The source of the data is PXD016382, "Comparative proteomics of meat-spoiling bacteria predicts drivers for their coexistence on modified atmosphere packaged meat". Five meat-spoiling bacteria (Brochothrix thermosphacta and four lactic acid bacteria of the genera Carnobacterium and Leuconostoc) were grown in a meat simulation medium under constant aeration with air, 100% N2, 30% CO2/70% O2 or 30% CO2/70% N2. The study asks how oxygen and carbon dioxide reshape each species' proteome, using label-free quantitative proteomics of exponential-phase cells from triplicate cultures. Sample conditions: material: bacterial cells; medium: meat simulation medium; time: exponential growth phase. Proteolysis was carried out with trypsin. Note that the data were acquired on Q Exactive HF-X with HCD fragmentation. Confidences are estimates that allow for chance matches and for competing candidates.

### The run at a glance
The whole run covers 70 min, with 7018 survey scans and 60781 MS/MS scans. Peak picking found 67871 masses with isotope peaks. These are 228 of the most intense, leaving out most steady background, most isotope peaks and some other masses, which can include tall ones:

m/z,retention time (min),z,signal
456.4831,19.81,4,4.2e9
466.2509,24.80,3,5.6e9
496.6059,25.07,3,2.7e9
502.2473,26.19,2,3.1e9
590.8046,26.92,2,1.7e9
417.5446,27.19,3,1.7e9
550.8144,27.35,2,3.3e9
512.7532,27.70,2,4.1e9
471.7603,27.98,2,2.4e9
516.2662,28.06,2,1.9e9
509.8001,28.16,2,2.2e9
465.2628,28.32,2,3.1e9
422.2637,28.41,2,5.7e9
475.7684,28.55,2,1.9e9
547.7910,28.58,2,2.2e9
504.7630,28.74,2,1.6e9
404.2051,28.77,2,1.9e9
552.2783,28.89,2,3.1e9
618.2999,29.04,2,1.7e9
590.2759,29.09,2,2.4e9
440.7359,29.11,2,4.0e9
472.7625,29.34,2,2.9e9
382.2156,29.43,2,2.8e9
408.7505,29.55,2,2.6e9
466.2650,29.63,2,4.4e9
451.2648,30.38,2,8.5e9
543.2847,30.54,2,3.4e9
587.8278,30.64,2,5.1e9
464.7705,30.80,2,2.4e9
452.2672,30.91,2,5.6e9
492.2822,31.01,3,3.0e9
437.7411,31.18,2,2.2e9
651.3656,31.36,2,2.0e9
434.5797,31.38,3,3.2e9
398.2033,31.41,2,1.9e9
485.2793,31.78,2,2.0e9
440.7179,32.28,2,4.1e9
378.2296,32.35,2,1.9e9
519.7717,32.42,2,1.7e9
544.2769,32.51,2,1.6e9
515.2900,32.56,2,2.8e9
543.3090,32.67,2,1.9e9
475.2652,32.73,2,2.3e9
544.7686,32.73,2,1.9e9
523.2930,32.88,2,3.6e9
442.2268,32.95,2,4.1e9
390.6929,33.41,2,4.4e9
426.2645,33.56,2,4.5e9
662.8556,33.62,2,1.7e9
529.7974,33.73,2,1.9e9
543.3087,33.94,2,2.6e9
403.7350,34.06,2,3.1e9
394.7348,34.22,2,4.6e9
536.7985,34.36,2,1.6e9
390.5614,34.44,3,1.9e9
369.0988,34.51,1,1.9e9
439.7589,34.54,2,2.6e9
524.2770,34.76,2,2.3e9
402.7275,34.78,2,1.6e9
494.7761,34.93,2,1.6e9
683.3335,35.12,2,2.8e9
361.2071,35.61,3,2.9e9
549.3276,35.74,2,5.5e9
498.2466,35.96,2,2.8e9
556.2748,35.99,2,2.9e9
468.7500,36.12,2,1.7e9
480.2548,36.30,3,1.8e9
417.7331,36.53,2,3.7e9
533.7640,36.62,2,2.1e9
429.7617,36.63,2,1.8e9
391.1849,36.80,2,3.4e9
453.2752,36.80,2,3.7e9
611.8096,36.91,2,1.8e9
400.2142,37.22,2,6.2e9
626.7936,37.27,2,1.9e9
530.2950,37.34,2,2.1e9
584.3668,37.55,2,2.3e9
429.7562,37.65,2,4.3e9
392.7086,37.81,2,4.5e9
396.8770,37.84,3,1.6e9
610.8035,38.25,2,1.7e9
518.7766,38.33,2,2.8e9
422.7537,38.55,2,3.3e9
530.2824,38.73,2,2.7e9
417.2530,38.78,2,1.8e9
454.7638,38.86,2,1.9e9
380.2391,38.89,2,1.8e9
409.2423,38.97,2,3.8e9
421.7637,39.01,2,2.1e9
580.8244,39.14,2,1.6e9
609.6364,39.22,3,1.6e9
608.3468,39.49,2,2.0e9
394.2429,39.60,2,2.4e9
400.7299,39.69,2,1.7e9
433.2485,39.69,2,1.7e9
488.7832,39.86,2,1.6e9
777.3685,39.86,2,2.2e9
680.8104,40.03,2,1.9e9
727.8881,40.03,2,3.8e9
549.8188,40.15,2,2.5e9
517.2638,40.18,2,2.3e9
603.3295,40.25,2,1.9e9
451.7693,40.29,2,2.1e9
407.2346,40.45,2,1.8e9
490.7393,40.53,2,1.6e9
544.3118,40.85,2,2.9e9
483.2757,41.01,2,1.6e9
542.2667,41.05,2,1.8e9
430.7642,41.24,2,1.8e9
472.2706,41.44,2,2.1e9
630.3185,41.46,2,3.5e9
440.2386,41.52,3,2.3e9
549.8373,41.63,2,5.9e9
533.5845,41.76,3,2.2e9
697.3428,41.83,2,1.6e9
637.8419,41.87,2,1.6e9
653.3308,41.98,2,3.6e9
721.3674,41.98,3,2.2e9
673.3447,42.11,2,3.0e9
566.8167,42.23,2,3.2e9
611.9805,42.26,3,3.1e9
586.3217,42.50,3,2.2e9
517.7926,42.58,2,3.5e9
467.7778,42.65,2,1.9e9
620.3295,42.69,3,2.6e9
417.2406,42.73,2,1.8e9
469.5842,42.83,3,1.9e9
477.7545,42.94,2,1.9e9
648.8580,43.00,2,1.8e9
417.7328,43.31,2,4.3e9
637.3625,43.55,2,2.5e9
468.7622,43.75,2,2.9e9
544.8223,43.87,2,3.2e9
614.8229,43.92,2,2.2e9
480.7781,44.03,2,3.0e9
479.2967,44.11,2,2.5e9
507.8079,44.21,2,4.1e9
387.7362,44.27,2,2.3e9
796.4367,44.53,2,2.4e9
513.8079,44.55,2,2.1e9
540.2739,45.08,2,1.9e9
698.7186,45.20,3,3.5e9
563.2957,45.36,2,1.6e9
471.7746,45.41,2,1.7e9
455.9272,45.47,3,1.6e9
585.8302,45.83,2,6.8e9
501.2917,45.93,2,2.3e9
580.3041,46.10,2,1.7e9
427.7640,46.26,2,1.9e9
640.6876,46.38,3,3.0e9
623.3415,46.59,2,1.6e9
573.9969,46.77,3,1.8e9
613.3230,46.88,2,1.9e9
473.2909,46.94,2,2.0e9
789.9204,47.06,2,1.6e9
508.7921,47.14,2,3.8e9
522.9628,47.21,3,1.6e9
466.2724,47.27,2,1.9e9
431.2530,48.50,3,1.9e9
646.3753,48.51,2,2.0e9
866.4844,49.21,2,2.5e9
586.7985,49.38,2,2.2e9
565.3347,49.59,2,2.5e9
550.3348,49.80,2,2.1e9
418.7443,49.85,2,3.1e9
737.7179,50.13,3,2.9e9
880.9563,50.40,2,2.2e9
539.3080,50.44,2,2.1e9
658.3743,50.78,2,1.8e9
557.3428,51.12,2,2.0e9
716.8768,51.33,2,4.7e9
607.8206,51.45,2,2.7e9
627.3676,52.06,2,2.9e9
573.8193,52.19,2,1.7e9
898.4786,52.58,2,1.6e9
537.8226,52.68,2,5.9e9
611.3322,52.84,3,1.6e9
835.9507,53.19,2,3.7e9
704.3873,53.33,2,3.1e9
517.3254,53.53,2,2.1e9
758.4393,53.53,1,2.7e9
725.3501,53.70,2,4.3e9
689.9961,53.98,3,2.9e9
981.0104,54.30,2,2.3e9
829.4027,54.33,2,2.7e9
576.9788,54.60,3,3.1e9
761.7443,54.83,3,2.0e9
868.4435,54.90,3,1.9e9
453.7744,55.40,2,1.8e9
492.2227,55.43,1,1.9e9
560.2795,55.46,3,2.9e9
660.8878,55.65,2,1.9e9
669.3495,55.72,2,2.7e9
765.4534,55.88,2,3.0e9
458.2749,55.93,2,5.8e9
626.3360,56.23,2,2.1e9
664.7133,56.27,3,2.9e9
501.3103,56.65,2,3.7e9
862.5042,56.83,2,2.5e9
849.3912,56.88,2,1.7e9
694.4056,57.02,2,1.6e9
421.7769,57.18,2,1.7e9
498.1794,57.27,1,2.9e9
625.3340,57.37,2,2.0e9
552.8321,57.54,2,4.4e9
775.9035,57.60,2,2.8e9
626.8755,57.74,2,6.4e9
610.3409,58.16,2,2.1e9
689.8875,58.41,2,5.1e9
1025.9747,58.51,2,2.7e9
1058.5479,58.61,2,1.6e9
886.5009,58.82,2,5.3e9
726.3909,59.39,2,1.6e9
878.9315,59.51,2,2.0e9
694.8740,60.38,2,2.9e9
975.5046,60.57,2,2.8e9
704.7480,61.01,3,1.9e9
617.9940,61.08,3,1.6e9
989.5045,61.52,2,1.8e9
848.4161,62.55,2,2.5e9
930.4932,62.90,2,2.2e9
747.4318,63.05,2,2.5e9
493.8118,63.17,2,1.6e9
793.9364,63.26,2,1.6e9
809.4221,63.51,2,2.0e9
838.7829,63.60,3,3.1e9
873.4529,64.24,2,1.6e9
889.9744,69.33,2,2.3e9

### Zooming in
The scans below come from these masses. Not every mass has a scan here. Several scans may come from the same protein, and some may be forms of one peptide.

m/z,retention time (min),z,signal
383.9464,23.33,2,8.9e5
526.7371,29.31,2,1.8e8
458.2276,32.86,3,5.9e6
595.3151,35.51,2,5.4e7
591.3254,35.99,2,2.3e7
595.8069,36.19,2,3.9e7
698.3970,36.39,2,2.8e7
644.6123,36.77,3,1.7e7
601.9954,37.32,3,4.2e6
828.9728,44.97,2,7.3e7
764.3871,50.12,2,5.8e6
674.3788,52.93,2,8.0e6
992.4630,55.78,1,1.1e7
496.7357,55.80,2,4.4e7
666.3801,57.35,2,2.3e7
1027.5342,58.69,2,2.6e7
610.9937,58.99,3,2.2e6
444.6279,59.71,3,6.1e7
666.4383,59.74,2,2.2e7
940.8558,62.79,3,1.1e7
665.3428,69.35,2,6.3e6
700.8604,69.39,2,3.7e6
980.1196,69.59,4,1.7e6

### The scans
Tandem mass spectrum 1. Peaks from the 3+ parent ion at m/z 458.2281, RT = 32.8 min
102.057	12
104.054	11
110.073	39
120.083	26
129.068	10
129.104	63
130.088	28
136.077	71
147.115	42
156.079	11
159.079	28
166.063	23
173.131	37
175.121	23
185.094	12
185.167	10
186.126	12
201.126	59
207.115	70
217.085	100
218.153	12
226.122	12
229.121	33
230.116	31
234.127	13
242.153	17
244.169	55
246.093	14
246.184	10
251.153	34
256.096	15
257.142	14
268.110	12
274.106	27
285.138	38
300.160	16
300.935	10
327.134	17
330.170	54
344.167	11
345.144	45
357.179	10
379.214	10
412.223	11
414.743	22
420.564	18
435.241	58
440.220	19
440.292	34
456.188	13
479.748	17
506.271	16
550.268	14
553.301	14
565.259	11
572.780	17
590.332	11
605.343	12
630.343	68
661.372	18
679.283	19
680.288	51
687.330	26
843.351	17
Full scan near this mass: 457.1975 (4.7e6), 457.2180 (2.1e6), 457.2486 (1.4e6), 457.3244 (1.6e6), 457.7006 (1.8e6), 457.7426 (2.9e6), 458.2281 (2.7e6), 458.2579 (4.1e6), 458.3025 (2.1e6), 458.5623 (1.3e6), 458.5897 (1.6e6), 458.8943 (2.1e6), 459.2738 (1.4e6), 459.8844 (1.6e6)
Peaks accounted for: 175.121 y1 +R, 435.241 y3 +PY, 550.268 y4 +D, 687.330 y5 +H, 344.167 y5++, 479.748 y8++ +GTI, 572.780 y10++ +AD, 229.121 b2 +VE, 300.160 b3 +A, 201.126 a2, 256.096 DGT-H2O internal, 274.106 DGT internal, 345.144 ADGT internal, 102.057 immonium E, 110.073 immonium H, 136.077 immonium Y
Plausible peptides:
#1 VEADGTIHDPYR (confidence 99%)
Source protein: 6-phospho-beta-glucosidase (KII88_03065, A0AB35FY45)

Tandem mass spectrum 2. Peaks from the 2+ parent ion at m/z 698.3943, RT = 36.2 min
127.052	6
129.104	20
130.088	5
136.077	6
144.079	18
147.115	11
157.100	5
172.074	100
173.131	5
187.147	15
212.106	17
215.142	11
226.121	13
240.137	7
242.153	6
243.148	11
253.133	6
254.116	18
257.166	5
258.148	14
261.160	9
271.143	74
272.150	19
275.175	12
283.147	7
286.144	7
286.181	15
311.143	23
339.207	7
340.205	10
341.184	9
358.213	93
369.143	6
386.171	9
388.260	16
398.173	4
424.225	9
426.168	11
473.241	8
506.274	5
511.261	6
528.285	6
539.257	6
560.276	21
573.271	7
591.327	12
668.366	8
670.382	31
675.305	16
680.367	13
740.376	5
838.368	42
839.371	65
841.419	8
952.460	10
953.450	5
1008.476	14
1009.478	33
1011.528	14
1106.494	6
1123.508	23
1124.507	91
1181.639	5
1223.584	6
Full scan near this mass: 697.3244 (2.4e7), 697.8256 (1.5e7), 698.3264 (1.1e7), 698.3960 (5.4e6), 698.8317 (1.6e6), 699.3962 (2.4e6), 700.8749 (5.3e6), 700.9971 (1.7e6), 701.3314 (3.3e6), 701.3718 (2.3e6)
Peaks accounted for: 147.115 y1 +K, 740.376 y8, 841.419 y9 +T, 1011.528 y11 +GL, 506.274 y11++, 1181.639 y13 +AV, 591.327 y13++, 215.142 b2 +TI, 286.181 b3 +A, 129.104 y1-H2O, 130.088 y1-NH3, 528.285 y6-H2O, 187.147 a2
Plausible peptides:
#1 TIAVGLTHGADAAAK (confidence 90%)
Source protein: PTS mannose/fructose/sorbose transporter subunit IIC (KII88_09045, A0AB35G1L6)
Likely co-fragmented peptide: NGVDGIYDSDPNK [z=2] - 172.074 b2, 261.160 y2, 271.143 b3, 358.213 y3, 386.171 b4, 473.241 y4, 560.276 y5, 675.305 y6, 838.368 y7, 1008.476 y9, 1123.508 y10

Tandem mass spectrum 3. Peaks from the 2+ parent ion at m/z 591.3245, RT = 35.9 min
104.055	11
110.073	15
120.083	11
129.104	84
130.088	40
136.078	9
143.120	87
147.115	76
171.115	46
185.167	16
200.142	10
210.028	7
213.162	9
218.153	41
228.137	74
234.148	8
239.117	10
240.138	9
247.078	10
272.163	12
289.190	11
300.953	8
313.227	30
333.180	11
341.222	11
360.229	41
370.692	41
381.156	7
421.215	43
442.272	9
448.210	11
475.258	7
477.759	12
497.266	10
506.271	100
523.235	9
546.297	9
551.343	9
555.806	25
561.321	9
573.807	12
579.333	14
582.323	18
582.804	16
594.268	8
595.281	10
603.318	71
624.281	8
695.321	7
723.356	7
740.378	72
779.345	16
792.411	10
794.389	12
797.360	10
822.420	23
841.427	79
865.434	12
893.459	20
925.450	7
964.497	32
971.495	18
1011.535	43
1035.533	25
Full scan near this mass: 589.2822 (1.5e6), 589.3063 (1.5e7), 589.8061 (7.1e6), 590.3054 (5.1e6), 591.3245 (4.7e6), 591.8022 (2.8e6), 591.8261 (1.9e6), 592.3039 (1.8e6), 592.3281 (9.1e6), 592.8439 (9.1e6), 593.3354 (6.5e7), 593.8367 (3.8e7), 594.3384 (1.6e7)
Relative to scan 2, this peptide measures about 214.14 Da lighter. Recurring here: that scan's y1, y8, y9, y11 and y11++.
Peaks accounted for: 147.115 y1 +K, 218.153 y2 +A, 289.190 y3 +A, 360.229 y4 +A, 475.258 y5 +D, 546.297 y6 +A, 603.318 y7 +G, 740.378 y8 +H, 370.692 y8++, 841.427 y9 +T, 421.215 y9++, 477.759 y10++ +L, 1011.535 y11 +G, 506.271 y11++, 555.806 y12++ +V, 171.115 b2 +AV, 228.137 b3 +G, 341.222 b4 +L, 442.272 b5 +T, 579.333 b6 +H, 822.420 b9 +GAD, 893.459 b10 +A, 964.497 b11 +A, 1035.533 b12 +A, 129.104 y1-H2O, 130.088 y1-NH3, 272.163 y3-NH3, 723.356 y8-NH3, 497.266 y11-H2O++, 561.321 b6-H2O, 143.120 a2, 200.142 a3, 313.227 a4, 582.323 p-H2O++, 239.117 TH internal, 381.156 HGAD internal, 110.073 immonium H
Plausible peptides:
#1 AVGLTHGADAAAK (confidence 99%)
Source protein: PTS mannose/fructose/sorbose transporter subunit IIC (KII88_09045, A0AB35G1L6)

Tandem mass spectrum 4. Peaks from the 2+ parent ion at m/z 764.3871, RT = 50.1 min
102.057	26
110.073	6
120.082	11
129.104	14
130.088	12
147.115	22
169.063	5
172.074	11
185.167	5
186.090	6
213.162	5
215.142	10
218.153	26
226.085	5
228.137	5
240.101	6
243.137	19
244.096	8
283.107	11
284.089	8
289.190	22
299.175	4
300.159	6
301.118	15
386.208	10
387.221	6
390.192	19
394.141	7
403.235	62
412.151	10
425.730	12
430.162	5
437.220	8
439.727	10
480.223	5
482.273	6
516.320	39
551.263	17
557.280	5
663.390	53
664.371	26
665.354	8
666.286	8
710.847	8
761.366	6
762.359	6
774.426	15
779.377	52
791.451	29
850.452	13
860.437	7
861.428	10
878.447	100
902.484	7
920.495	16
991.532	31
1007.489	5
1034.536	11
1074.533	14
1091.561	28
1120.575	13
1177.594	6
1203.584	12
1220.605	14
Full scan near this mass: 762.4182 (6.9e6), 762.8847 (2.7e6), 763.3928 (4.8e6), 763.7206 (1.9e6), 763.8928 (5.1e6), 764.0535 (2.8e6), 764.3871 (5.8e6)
Peaks accounted for: none made
Plausible peptides: no confident match

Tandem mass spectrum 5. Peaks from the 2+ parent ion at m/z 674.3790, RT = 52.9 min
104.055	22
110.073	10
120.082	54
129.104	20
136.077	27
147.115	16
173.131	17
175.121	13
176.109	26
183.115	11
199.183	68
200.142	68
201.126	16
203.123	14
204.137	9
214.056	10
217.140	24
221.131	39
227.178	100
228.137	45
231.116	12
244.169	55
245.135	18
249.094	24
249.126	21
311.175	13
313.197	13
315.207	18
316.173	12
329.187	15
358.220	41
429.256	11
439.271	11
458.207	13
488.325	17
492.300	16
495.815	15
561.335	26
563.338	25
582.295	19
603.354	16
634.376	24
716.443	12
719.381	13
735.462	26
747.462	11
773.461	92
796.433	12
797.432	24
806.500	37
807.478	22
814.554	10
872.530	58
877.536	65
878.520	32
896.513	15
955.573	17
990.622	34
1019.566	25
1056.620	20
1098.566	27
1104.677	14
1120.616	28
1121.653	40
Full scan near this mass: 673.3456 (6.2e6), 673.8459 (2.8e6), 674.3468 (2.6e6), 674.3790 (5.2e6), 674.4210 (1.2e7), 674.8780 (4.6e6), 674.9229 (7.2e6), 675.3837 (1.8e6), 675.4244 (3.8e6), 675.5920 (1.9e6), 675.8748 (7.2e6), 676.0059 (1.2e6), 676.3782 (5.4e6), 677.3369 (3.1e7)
Peaks accounted for: 175.121 y1 +R, 488.325 y4 +VTL, 603.354 y5 +D, 716.443 y6 +L, 773.461 y7 +G, 872.530 y8 +V, 1019.566 y9 +M(+15.99), 1120.616 y10 +T, 228.137 b2 +NL, 329.187 b3 +T, 955.573 y9-CH4SO, 1056.620 y10-CH4SO, 311.175 b3-H2O, 796.433 b8-CH4SO, 200.142 a2, 104.055 immonium M
Plausible peptides:
#1 NLTM(+15.99)VGLDVTLR (confidence 99%)
Source protein: Nucleoside hydrolase (KII88_04155, A0AB35FZA1)
Likely co-fragmented peptide: LLMLAAGHILAPK [z=2] - 147.115 y1, 227.178 b2, 244.169 y2, 315.207 y3, 358.220 b3, 735.462 y7, 806.500 y8, 877.536 y9, 990.622 y10, 1104.677 b11

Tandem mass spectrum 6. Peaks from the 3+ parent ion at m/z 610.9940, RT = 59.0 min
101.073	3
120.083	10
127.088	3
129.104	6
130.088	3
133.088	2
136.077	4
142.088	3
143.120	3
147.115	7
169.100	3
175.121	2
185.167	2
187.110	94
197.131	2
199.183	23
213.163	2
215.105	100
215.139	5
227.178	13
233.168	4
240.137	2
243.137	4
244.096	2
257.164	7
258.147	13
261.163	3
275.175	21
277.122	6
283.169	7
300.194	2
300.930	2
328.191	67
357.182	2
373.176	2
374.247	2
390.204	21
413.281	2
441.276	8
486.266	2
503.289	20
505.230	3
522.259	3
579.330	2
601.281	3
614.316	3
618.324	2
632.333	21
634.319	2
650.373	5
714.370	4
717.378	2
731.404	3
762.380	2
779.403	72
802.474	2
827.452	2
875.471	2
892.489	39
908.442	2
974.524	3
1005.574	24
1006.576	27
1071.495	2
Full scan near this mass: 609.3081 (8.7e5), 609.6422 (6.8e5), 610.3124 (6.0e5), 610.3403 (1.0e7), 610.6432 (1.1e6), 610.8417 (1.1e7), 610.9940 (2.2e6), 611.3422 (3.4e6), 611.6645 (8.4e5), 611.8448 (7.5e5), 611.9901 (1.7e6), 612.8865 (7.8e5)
Peaks accounted for: 147.115 y1 +K, 601.281 y5, 714.370 y6 +I, 827.452 y7 +L, 974.524 y8 +F, 243.137 b2 +IE, 129.104 y1-H2O, 130.088 y1-NH3, 215.139 a2, 101.073 immonium Q, 120.083 immonium F
Plausible peptides:
#1 IEQTSGIQFLIDMAHK (confidence 90%)
Source protein: Nucleoside hydrolase (KII88_04155, A0AB35FZA1)
Likely co-fragmented peptide: DVLLFELDQK [z=2] - 215.105 b2, 275.175 y2, 328.191 b3, 390.204 y3, 441.276 b4, 503.289 y4, 632.333 y5, 779.403 y6, 892.489 y7, 1005.574 y8

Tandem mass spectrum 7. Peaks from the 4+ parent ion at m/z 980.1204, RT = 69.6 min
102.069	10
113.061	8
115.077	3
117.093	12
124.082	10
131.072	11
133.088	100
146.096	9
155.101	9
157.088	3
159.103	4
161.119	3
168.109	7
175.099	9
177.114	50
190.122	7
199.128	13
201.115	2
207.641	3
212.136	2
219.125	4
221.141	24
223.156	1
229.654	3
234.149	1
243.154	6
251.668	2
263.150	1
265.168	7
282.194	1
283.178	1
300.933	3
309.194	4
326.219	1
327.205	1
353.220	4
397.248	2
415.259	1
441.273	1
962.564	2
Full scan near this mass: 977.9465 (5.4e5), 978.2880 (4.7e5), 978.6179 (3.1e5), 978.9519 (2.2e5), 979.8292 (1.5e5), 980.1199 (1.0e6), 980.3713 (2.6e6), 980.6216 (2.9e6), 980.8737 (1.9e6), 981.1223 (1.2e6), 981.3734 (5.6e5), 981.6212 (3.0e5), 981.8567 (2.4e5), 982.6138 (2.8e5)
Peaks accounted for: none made
Plausible peptides: no reliable match

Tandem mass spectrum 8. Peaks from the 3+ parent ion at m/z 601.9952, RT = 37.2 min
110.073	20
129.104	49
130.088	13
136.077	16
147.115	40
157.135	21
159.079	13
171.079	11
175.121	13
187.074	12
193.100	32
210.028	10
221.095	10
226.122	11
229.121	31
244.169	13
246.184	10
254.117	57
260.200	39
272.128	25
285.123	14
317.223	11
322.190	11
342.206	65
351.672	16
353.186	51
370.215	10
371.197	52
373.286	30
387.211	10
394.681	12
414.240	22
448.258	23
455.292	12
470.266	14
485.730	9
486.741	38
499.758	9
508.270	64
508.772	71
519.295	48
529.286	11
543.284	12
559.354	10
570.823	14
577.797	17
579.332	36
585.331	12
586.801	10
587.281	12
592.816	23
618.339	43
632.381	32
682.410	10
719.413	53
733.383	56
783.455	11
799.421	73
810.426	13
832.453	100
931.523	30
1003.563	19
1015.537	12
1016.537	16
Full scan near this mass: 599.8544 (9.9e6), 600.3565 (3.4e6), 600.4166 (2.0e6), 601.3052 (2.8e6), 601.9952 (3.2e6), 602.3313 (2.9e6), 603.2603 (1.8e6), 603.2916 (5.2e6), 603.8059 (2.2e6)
Peaks accounted for: 175.121 y1 +R, 448.258 y4 +TAT, 519.295 y5 +A, 632.381 y6 +L, 719.413 y7 +S, 1003.563 y10 +GNL, 810.426 y16++, 322.190 b3 +AIH, 351.672 b7++, 486.741 b10++ +VGN, 543.284 b11++ +L, 586.801 b12++ +S, 733.383 y15-NH3++, 577.797 b12-H2O++, 157.135 a2, 110.073 immonium H
Plausible peptides:
#1 AIHGEHGVGNLSLATATR (confidence 99%)
Source protein: Nucleoside hydrolase (KII88_04155, A0AB35FZA1)

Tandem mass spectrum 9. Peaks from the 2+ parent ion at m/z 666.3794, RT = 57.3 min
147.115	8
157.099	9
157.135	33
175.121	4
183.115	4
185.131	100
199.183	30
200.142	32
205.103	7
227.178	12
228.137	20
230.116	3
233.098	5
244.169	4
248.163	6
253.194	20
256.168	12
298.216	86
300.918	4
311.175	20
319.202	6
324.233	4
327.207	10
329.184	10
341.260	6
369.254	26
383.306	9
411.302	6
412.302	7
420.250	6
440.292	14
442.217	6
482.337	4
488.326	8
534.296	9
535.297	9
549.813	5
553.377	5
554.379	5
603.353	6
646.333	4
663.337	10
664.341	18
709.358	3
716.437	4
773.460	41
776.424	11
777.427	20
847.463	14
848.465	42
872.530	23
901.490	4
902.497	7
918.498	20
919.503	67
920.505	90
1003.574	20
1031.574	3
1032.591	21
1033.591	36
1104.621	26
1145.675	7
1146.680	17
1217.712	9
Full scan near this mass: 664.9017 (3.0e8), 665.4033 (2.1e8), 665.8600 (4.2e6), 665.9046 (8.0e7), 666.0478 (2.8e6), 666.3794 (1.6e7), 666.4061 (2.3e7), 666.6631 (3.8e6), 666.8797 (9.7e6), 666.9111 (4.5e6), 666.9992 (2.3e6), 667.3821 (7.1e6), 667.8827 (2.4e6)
Compared with scan 5, this peptide measures about 16.00 Da lighter. Recurring here: scan 5's b2, b3, y1, y4, y5, y6, y7 and y8. Moved by the same mass: that scan's y9 to 1003.574, y10 to 1104.621.
Peaks accounted for: 175.121 y1 +R, 488.326 y4 +VTL, 603.353 y5 +D, 716.437 y6 +L, 773.460 y7 +G, 872.530 y8 +V, 1003.574 y9 +M, 1104.621 y10 +T, 1217.712 y11 +L, 228.137 b2 +NL, 329.184 b3 +T, 311.175 b3-H2O, 442.217 b4-H2O, 200.142 a2
Plausible peptides:
#1 NLTMVGLDVTLR (confidence 99%)
Source protein: Nucleoside hydrolase (KII88_04155, A0AB35FZA1)
Likely co-fragmented peptide: IALIAALENTATK [z=2] - 147.115 y1, 185.131 b2, 248.163 y2, 298.216 b3, 319.202 y3, 411.302 b4, 420.250 y4, 482.337 b5, 534.296 y5, 553.377 b6, 663.337 y6, 776.424 y7, 847.463 y8, 918.498 y9

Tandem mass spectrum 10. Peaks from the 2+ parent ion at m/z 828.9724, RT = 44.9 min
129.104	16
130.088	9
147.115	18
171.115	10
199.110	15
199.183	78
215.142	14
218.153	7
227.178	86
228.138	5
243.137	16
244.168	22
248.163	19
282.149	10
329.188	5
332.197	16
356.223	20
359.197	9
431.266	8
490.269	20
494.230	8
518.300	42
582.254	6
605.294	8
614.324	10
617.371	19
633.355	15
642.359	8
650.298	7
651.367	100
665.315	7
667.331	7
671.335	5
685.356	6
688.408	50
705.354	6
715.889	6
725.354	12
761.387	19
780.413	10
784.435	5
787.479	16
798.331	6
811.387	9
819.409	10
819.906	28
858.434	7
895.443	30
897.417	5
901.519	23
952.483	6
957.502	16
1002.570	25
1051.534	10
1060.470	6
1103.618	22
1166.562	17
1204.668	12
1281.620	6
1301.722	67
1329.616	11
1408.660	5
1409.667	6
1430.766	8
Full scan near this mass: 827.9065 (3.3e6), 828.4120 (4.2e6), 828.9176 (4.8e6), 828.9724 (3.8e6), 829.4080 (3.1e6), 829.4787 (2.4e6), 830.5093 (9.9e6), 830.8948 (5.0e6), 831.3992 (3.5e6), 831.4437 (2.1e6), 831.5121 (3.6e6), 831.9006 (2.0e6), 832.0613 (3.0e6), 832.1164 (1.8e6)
Peaks accounted for: 147.115 y1 +K, 218.153 y2 +A, 332.197 y3 +N, 431.266 y4 +V, 518.300 y5 +S, 617.371 y6 +V, 688.408 y7 +A, 787.479 y8 +V, 901.519 y9 +N, 1002.570 y10 +T, 1103.618 y11 +T, 1204.668 y12 +T, 1301.722 y13 +P, 651.367 y13++, 1430.766 y14 +E, 715.889 y14++, 227.178 b2 +LL, 356.223 b3 +E, 129.104 y1-H2O, 130.088 y1-NH3, 642.359 y13-H2O++, 199.183 a2, 171.115 VA internal, 199.110 PT internal, 215.142 LE-CO internal, 243.137 LE internal, 614.324 PTTTNV internal
Plausible peptides:
#1 LLEPTTTNVAVSVNAK (confidence 99%)
Source protein: Nucleoside hydrolase (KII88_04155, A0AB35FZA1)

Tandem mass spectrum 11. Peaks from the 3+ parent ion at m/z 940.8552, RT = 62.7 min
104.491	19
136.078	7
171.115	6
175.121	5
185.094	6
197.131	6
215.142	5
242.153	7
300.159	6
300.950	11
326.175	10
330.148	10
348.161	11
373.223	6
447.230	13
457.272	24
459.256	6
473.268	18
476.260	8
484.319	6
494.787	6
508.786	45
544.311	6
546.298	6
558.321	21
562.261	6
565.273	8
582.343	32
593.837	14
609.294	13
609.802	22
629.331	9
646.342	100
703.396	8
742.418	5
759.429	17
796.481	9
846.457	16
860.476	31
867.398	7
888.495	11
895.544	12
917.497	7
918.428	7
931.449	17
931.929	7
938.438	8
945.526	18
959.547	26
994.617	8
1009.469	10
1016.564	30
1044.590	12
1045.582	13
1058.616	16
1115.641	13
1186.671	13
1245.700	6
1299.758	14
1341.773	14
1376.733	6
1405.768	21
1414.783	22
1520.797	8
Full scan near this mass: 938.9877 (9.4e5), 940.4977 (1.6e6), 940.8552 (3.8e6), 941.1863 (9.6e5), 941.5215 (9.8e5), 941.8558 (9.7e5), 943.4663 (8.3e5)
Peaks accounted for: 175.121 y1 +R, 646.342 y5, 759.429 y6 +I, 860.476 y7 +T, 959.547 y8 +V, 1058.616 y9 +V, 1405.768 y12 +PSY, 1520.797 y13 +D, 846.457 b9, 945.526 b10 +V, 473.268 b10++, 1016.564 b11 +A, 508.786 b11++, 1115.641 b12 +V, 558.321 b12++, 1186.671 b13 +A, 593.837 b13++, 1299.758 b14 +I, 1414.783 b15 +D, 582.343 y5-CH4SO, 796.481 y7-CH4SO, 895.544 y8-CH4SO, 994.617 y9-CH4SO, 1341.773 y12-CH4SO, 171.115 AV internal, 185.094 PS internal, 197.131 TI-H2O internal, 215.142 TI internal, 242.153 AVA internal, 300.159 AID internal, 326.175 DPL internal, 330.148 PSY-H2O internal, 348.161 PSY internal, 447.230 PSYV internal, 546.298 PSYVV internal, 136.078 immonium Y
Plausible peptides:
#1 GAALHDPLAVAVAIDPSYVVTIPLNM(+15.99)R picked at isotope +1 (confidence 95%)
Source protein: Nucleoside hydrolase (KII88_04155, A0AB35FZA1)

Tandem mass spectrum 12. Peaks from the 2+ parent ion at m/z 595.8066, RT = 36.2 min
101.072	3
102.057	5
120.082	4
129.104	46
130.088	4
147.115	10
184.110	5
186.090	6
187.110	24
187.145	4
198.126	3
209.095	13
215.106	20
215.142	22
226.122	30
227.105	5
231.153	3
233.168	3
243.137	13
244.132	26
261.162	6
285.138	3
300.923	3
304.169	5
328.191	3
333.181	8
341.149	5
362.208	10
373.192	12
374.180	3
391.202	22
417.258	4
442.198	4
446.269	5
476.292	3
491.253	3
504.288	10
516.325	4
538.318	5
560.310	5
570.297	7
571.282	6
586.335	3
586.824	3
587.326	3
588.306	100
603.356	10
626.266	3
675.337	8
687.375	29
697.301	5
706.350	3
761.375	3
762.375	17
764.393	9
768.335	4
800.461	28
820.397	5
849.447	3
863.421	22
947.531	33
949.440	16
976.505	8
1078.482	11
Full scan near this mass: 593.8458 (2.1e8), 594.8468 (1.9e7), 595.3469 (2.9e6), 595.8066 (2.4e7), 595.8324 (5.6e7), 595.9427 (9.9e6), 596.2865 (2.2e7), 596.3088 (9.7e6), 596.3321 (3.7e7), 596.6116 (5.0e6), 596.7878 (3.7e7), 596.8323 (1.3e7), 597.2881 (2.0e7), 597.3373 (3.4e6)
Peaks accounted for: 147.115 y1 +K, 560.310 y5, 675.337 y6 +N(+0.98), 762.375 y7 +S, 863.421 y8 +T, 976.505 y9 +I, 215.106 b2 +DV, 328.191 b3 +I, 129.104 y1-H2O, 130.088 y1-NH3, 187.110 a2, 102.057 immonium E
Plausible peptides:
#1 DVITSN(+0.98)GENLK (confidence 98%)
Source protein: 6-phospho-beta-glucosidase (KII88_03065, A0AB35FY45)

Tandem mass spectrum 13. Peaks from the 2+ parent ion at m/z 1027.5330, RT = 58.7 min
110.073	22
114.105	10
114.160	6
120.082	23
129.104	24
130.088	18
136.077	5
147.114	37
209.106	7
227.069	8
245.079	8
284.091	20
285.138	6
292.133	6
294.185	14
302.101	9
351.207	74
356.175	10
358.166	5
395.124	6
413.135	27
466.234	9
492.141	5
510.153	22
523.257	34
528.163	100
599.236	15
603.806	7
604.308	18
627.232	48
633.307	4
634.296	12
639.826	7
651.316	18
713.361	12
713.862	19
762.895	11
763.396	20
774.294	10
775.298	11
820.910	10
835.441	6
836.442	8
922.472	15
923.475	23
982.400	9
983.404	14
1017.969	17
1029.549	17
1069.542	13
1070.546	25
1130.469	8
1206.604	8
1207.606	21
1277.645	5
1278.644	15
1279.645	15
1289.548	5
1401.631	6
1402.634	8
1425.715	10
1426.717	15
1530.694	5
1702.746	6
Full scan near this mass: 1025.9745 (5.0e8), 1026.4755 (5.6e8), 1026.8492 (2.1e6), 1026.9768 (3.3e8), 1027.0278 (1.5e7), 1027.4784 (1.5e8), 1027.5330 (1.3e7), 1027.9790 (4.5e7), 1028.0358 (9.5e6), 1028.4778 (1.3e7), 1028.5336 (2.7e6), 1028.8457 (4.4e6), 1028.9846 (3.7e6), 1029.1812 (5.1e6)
Peaks accounted for: none made
Plausible peptides: not identified

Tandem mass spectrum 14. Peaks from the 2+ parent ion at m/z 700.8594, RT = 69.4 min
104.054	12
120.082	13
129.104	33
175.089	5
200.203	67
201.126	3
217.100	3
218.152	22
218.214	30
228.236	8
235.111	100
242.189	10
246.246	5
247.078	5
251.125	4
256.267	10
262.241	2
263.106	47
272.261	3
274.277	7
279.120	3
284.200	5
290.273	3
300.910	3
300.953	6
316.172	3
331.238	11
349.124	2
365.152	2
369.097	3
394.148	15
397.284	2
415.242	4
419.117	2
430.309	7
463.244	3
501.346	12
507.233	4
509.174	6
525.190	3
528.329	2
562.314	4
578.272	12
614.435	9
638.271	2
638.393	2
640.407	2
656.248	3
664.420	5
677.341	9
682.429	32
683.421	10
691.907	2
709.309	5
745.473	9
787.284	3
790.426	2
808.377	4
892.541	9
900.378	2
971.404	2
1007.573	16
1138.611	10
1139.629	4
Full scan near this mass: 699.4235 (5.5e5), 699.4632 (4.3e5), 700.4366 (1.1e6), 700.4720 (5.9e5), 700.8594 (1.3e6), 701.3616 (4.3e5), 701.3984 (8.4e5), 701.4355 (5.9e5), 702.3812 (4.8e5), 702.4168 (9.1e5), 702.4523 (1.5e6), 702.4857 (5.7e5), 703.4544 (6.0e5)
Peaks accounted for: 218.152 y2 +KA, 331.238 y3 +L, 430.309 y4 +V, 501.346 y5 +A, 614.435 y6 +I, 745.473 y7 +M, 892.541 y8 +F, 1007.573 y9 +D, 1138.611 y10 +M, 263.106 b2 +DF, 394.148 b3 +M, 509.174 b4 +D, 656.248 b5 +F, 787.284 b6 +M, 900.378 b7 +I, 971.404 b8 +A, 201.126 y2-NH3, 235.111 a2, 242.189 LK internal, 247.078 MD internal, 251.125 FM-CO internal, 279.120 FM internal, 284.200 IAV internal, 316.172 MIA internal, 397.284 IAVL internal, 415.242 MIAV internal, 463.244 FMIA internal, 507.233 DFMI internal, 525.190 MDFM internal, 104.054 immonium M, 120.082 immonium F
Plausible peptides:
#1 DFMDFMIAVLKA (confidence 99%)
Source protein: Nucleoside hydrolase (KII88_04155, A0AB35FZA1)

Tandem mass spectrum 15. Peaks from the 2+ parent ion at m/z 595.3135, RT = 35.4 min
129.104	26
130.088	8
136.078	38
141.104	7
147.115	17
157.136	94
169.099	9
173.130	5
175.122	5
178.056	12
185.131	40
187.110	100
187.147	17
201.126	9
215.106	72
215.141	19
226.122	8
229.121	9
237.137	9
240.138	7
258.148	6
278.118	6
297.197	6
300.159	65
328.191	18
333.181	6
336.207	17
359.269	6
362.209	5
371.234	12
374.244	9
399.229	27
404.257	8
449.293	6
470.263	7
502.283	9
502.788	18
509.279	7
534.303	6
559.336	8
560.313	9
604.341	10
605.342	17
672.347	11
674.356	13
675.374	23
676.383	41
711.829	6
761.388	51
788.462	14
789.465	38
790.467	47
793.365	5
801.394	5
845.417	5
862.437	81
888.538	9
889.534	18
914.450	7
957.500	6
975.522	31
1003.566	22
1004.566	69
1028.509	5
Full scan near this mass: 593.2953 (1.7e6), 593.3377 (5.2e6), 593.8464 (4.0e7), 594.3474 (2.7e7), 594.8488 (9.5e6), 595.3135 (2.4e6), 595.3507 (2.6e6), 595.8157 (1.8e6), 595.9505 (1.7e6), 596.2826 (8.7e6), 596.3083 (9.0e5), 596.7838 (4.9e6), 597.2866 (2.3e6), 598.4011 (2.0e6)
Relative to scan 12, the neutral mass is about 0.99 Da lighter. Recurring here: that scan's b2, b3, y1 and y5. Moved by the same mass: scan 12's y6 to 674.356, y7 to 761.388, y8 to 862.437, y9 to 975.522.
Peaks accounted for: 147.115 y1 +K, 374.244 y3 +NL, 560.313 y5 +GE, 674.356 y6 +N, 761.388 y7 +S, 862.437 y8 +T, 975.522 y9 +I, 215.106 b2 +DV, 328.191 b3 +I, 129.104 y1-H2O, 130.088 y1-NH3, 845.417 y8-NH3, 187.110 a2
Plausible peptides:
#1 DVITSNGENLK (confidence 99%)
Source protein: 6-phospho-beta-glucosidase (KII88_03065, A0AB35FY45)
Likely co-fragmented peptide: AIDVIAAEKEK [z=2] - 185.131 b2, 300.159 b3, 399.229 b4, 404.257 y3, 604.341 y5, 675.374 y6, 788.462 y7

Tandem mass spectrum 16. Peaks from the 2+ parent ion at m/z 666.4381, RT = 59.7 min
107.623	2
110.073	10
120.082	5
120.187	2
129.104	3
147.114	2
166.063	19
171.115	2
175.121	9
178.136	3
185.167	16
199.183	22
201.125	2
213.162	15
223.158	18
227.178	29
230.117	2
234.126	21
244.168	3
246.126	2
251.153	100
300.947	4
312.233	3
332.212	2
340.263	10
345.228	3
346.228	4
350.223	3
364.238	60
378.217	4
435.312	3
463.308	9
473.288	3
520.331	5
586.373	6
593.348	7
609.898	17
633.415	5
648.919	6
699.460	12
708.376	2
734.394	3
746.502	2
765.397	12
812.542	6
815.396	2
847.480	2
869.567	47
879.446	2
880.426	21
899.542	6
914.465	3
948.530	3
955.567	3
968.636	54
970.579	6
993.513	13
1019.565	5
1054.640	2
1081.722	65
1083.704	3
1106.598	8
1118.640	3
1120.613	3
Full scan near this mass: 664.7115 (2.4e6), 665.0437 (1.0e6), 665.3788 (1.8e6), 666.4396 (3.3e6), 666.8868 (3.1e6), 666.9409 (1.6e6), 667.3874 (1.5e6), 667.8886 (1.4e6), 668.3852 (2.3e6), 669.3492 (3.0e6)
Peaks accounted for: 175.121 y1 +R, 345.228 y3 +GL, 473.288 y4 +Q, 586.373 y5 +L, 699.460 y6 +L, 812.542 y7 +I, 869.567 y8 +G, 968.636 y9 +V, 1081.722 y10 +L, 609.898 y11++ +H, 251.153 b2 +LH, 364.238 b3 +L, 463.308 b4 +V, 520.331 b5 +G, 633.415 b6 +I, 746.502 b7 +L, 346.228 b3-H2O, 223.158 a2, 435.312 a4, 171.115 GI internal, 199.183 IL-CO internal, 227.178 IL internal, 340.263 ILL internal, 350.223 HLV internal, 110.073 immonium H
Plausible peptides:
#1 LHLVGILLQGLR (confidence 99%)
Source protein: PTS mannose/fructose/sorbose transporter subunit IIC (KII88_09045, A0AB35G1L6)
Likely co-fragmented peptide: VIVATLM(+15.99)DLIAR [z=2] - 213.162 b2, 312.233 b3, 734.394 y6, 847.480 y7, 948.530 y8, 1019.565 y9, 1118.640 y10

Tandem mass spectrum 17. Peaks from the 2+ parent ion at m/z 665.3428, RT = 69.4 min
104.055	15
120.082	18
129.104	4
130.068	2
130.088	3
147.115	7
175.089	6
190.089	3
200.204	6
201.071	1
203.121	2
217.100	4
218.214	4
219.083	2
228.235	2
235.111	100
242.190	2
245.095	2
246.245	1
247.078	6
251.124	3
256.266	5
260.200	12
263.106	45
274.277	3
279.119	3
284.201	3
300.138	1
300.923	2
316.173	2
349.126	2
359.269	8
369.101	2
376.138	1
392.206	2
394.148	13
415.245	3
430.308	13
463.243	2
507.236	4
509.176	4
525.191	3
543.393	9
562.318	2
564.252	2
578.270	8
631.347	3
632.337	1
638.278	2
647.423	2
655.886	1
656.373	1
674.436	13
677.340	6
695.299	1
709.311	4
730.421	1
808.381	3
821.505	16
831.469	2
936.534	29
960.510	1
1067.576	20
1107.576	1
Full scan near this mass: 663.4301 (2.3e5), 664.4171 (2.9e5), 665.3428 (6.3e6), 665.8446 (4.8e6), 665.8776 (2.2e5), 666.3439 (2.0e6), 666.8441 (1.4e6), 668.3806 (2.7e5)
Relative to scan 14, this peptide measures about 71.03 Da lighter. Recurring here: scan 14's b2, b3 and b4. Moved by the same mass: scan 14's y2 to 147.115 (y1 here), y3 to 260.200 (y2 here), y4 to 359.269 (y3 here), y5 to 430.308 (y4 here), y6 to 543.393 (y5 here).
Peaks accounted for: 147.115 y1 +K, 260.200 y2 +L, 359.269 y3 +V, 430.308 y4 +A, 543.393 y5 +I, 674.436 y6 +M, 821.505 y7 +F, 936.534 y8 +D, 1067.576 y9 +M, 263.106 b2 +DF, 394.148 b3 +M, 509.176 b4 +D, 129.104 y1-H2O, 130.088 y1-NH3, 242.190 y2-H2O, 245.095 b2-H2O, 376.138 b3-H2O, 235.111 a2, 219.083 MD-CO internal, 247.078 MD internal, 251.124 FM-CO internal, 279.119 FM internal, 284.201 IAV internal, 316.173 MIA internal, 392.206 FMI internal, 415.245 MIAV internal, 463.243 FMIA internal, 507.236 DFMI internal, 525.191 MDFM internal, 104.055 immonium M, 120.082 immonium F
Plausible peptides:
#1 DFMDFMIAVLK (confidence 99%)
Source protein: Nucleoside hydrolase (KII88_04155, A0AB35FZA1)

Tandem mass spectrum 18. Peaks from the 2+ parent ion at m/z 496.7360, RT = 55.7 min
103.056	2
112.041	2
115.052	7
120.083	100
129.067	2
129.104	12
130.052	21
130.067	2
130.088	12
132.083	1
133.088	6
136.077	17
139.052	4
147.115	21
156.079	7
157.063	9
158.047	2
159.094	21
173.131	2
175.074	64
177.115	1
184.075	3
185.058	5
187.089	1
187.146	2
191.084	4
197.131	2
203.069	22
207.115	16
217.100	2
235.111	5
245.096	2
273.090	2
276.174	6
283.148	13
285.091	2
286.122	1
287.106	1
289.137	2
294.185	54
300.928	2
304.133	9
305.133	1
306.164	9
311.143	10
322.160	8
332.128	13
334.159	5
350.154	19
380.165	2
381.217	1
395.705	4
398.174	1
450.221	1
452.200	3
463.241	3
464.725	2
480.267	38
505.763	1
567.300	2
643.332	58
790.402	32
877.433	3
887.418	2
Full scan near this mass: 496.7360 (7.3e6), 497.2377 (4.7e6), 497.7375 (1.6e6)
Peaks accounted for: 147.115 y1 +K, 294.185 y2 +F, 480.267 y3 +W, 643.332 y4 +Y, 790.402 y5 +F, 395.705 y5++, 877.433 y6 +S, 203.069 b2 +DS, 129.104 y1-H2O, 130.088 y1-NH3, 276.174 y2-H2O, 463.241 y3-NH3, 185.058 b2-H2O, 332.128 b3-H2O, 175.074 a2, 207.115 SF-CO internal, 217.100 SF-H2O internal, 235.111 SF internal, 283.148 FY-CO internal, 306.164 WF-CO internal, 311.143 FY internal, 322.160 YW-CO internal, 334.159 WF internal, 350.154 YW internal, 380.165 SFY-H2O internal, 398.174 SFY internal, 120.083 immonium F, 136.077 immonium Y, 159.094 immonium W
Plausible peptides:
#1 DSFYWFK (confidence 99%)
Source protein: 6-phospho-beta-glucosidase (KII88_03065, A0AB35FY45)

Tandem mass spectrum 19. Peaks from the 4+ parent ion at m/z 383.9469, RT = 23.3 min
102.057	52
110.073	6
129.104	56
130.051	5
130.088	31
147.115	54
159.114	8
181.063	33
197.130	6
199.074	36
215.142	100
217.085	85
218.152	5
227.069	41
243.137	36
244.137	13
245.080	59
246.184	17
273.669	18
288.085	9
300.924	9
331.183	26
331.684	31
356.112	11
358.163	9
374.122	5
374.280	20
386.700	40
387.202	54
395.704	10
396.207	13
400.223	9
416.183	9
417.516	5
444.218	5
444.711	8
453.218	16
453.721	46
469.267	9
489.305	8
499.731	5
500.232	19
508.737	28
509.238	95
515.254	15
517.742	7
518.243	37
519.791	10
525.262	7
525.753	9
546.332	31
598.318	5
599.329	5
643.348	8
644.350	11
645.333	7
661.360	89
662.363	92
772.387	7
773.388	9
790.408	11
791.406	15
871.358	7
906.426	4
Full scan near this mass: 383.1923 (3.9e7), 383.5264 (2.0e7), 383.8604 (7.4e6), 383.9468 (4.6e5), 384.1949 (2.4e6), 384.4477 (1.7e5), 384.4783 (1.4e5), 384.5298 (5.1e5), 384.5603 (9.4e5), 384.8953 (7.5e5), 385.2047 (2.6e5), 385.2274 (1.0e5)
Peaks accounted for: none made
Plausible peptides: no reliable match

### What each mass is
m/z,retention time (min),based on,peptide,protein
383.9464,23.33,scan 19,no label,-
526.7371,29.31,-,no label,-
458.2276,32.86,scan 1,VEADGTIHDPYR,6-phospho-beta-glucosidase (A0AB35FY45)
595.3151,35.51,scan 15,DVITSNGENLK,6-phospho-beta-glucosidase (A0AB35FY45)
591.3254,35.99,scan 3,AVGLTHGADAAAK,PTS mannose/fructose/sorbose transporter subunit IIC (A0AB35G1L6)
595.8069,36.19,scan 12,DVITSN(+0.98)GENLK,6-phospho-beta-glucosidase (A0AB35FY45)
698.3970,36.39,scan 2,TIAVGLTHGADAAAK,PTS mannose/fructose/sorbose transporter subunit IIC (A0AB35G1L6)
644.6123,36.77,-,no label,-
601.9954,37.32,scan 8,AIHGEHGVGNLSLATATR,Nucleoside hydrolase (A0AB35FZA1)
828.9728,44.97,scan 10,LLEPTTTNVAVSVNAK,Nucleoside hydrolase (A0AB35FZA1)
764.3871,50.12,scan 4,no label,-
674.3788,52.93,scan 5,NLTM(+15.99)VGLDVTLR,Nucleoside hydrolase (A0AB35FZA1)
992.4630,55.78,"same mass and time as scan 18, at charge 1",DSFYWFK,6-phospho-beta-glucosidase (A0AB35FY45)
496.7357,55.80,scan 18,DSFYWFK,6-phospho-beta-glucosidase (A0AB35FY45)
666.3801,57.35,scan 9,NLTMVGLDVTLR,Nucleoside hydrolase (A0AB35FZA1)
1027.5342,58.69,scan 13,no label,-
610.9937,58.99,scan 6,IEQTSGIQFLIDMAHK,Nucleoside hydrolase (A0AB35FZA1)
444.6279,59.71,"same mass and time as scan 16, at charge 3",LHLVGILLQGLR,PTS mannose/fructose/sorbose transporter subunit IIC (A0AB35G1L6)
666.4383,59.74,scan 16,LHLVGILLQGLR,PTS mannose/fructose/sorbose transporter subunit IIC (A0AB35G1L6)
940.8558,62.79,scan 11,GAALHDPLAVAVAIDPSYVVTIPLNM(+15.99)R picked at isotope +1,Nucleoside hydrolase (A0AB35FZA1)
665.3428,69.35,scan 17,DFMDFMIAVLK,Nucleoside hydrolase (A0AB35FZA1)
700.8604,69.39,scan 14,DFMDFMIAVLKA,Nucleoside hydrolase (A0AB35FZA1)
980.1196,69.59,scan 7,no label,-

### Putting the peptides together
- Scans 1, 12, 15 and 18: 3 peptides of 6-phospho-beta-glucosidase (KII88_03065, A0AB35FY45). These scans cover residues 384-395 and 461-478 of its 478 residues.
- Scans 2, 3 and 16: 3 peptides of PTS mannose/fructose/sorbose transporter subunit IIC (KII88_09045, A0AB35G1L6). These scans cover residues 117-131 and 141-152 of its 269 residues.
- Scans 5, 6, 8, 9, 10, 11, 14 and 17: 7 peptides of Nucleoside hydrolase (KII88_04155, A0AB35FZA1). These scans cover residues 85-102, 104-119, 189-200, 242-268, 288-303 and 308-319 of its 319 residues.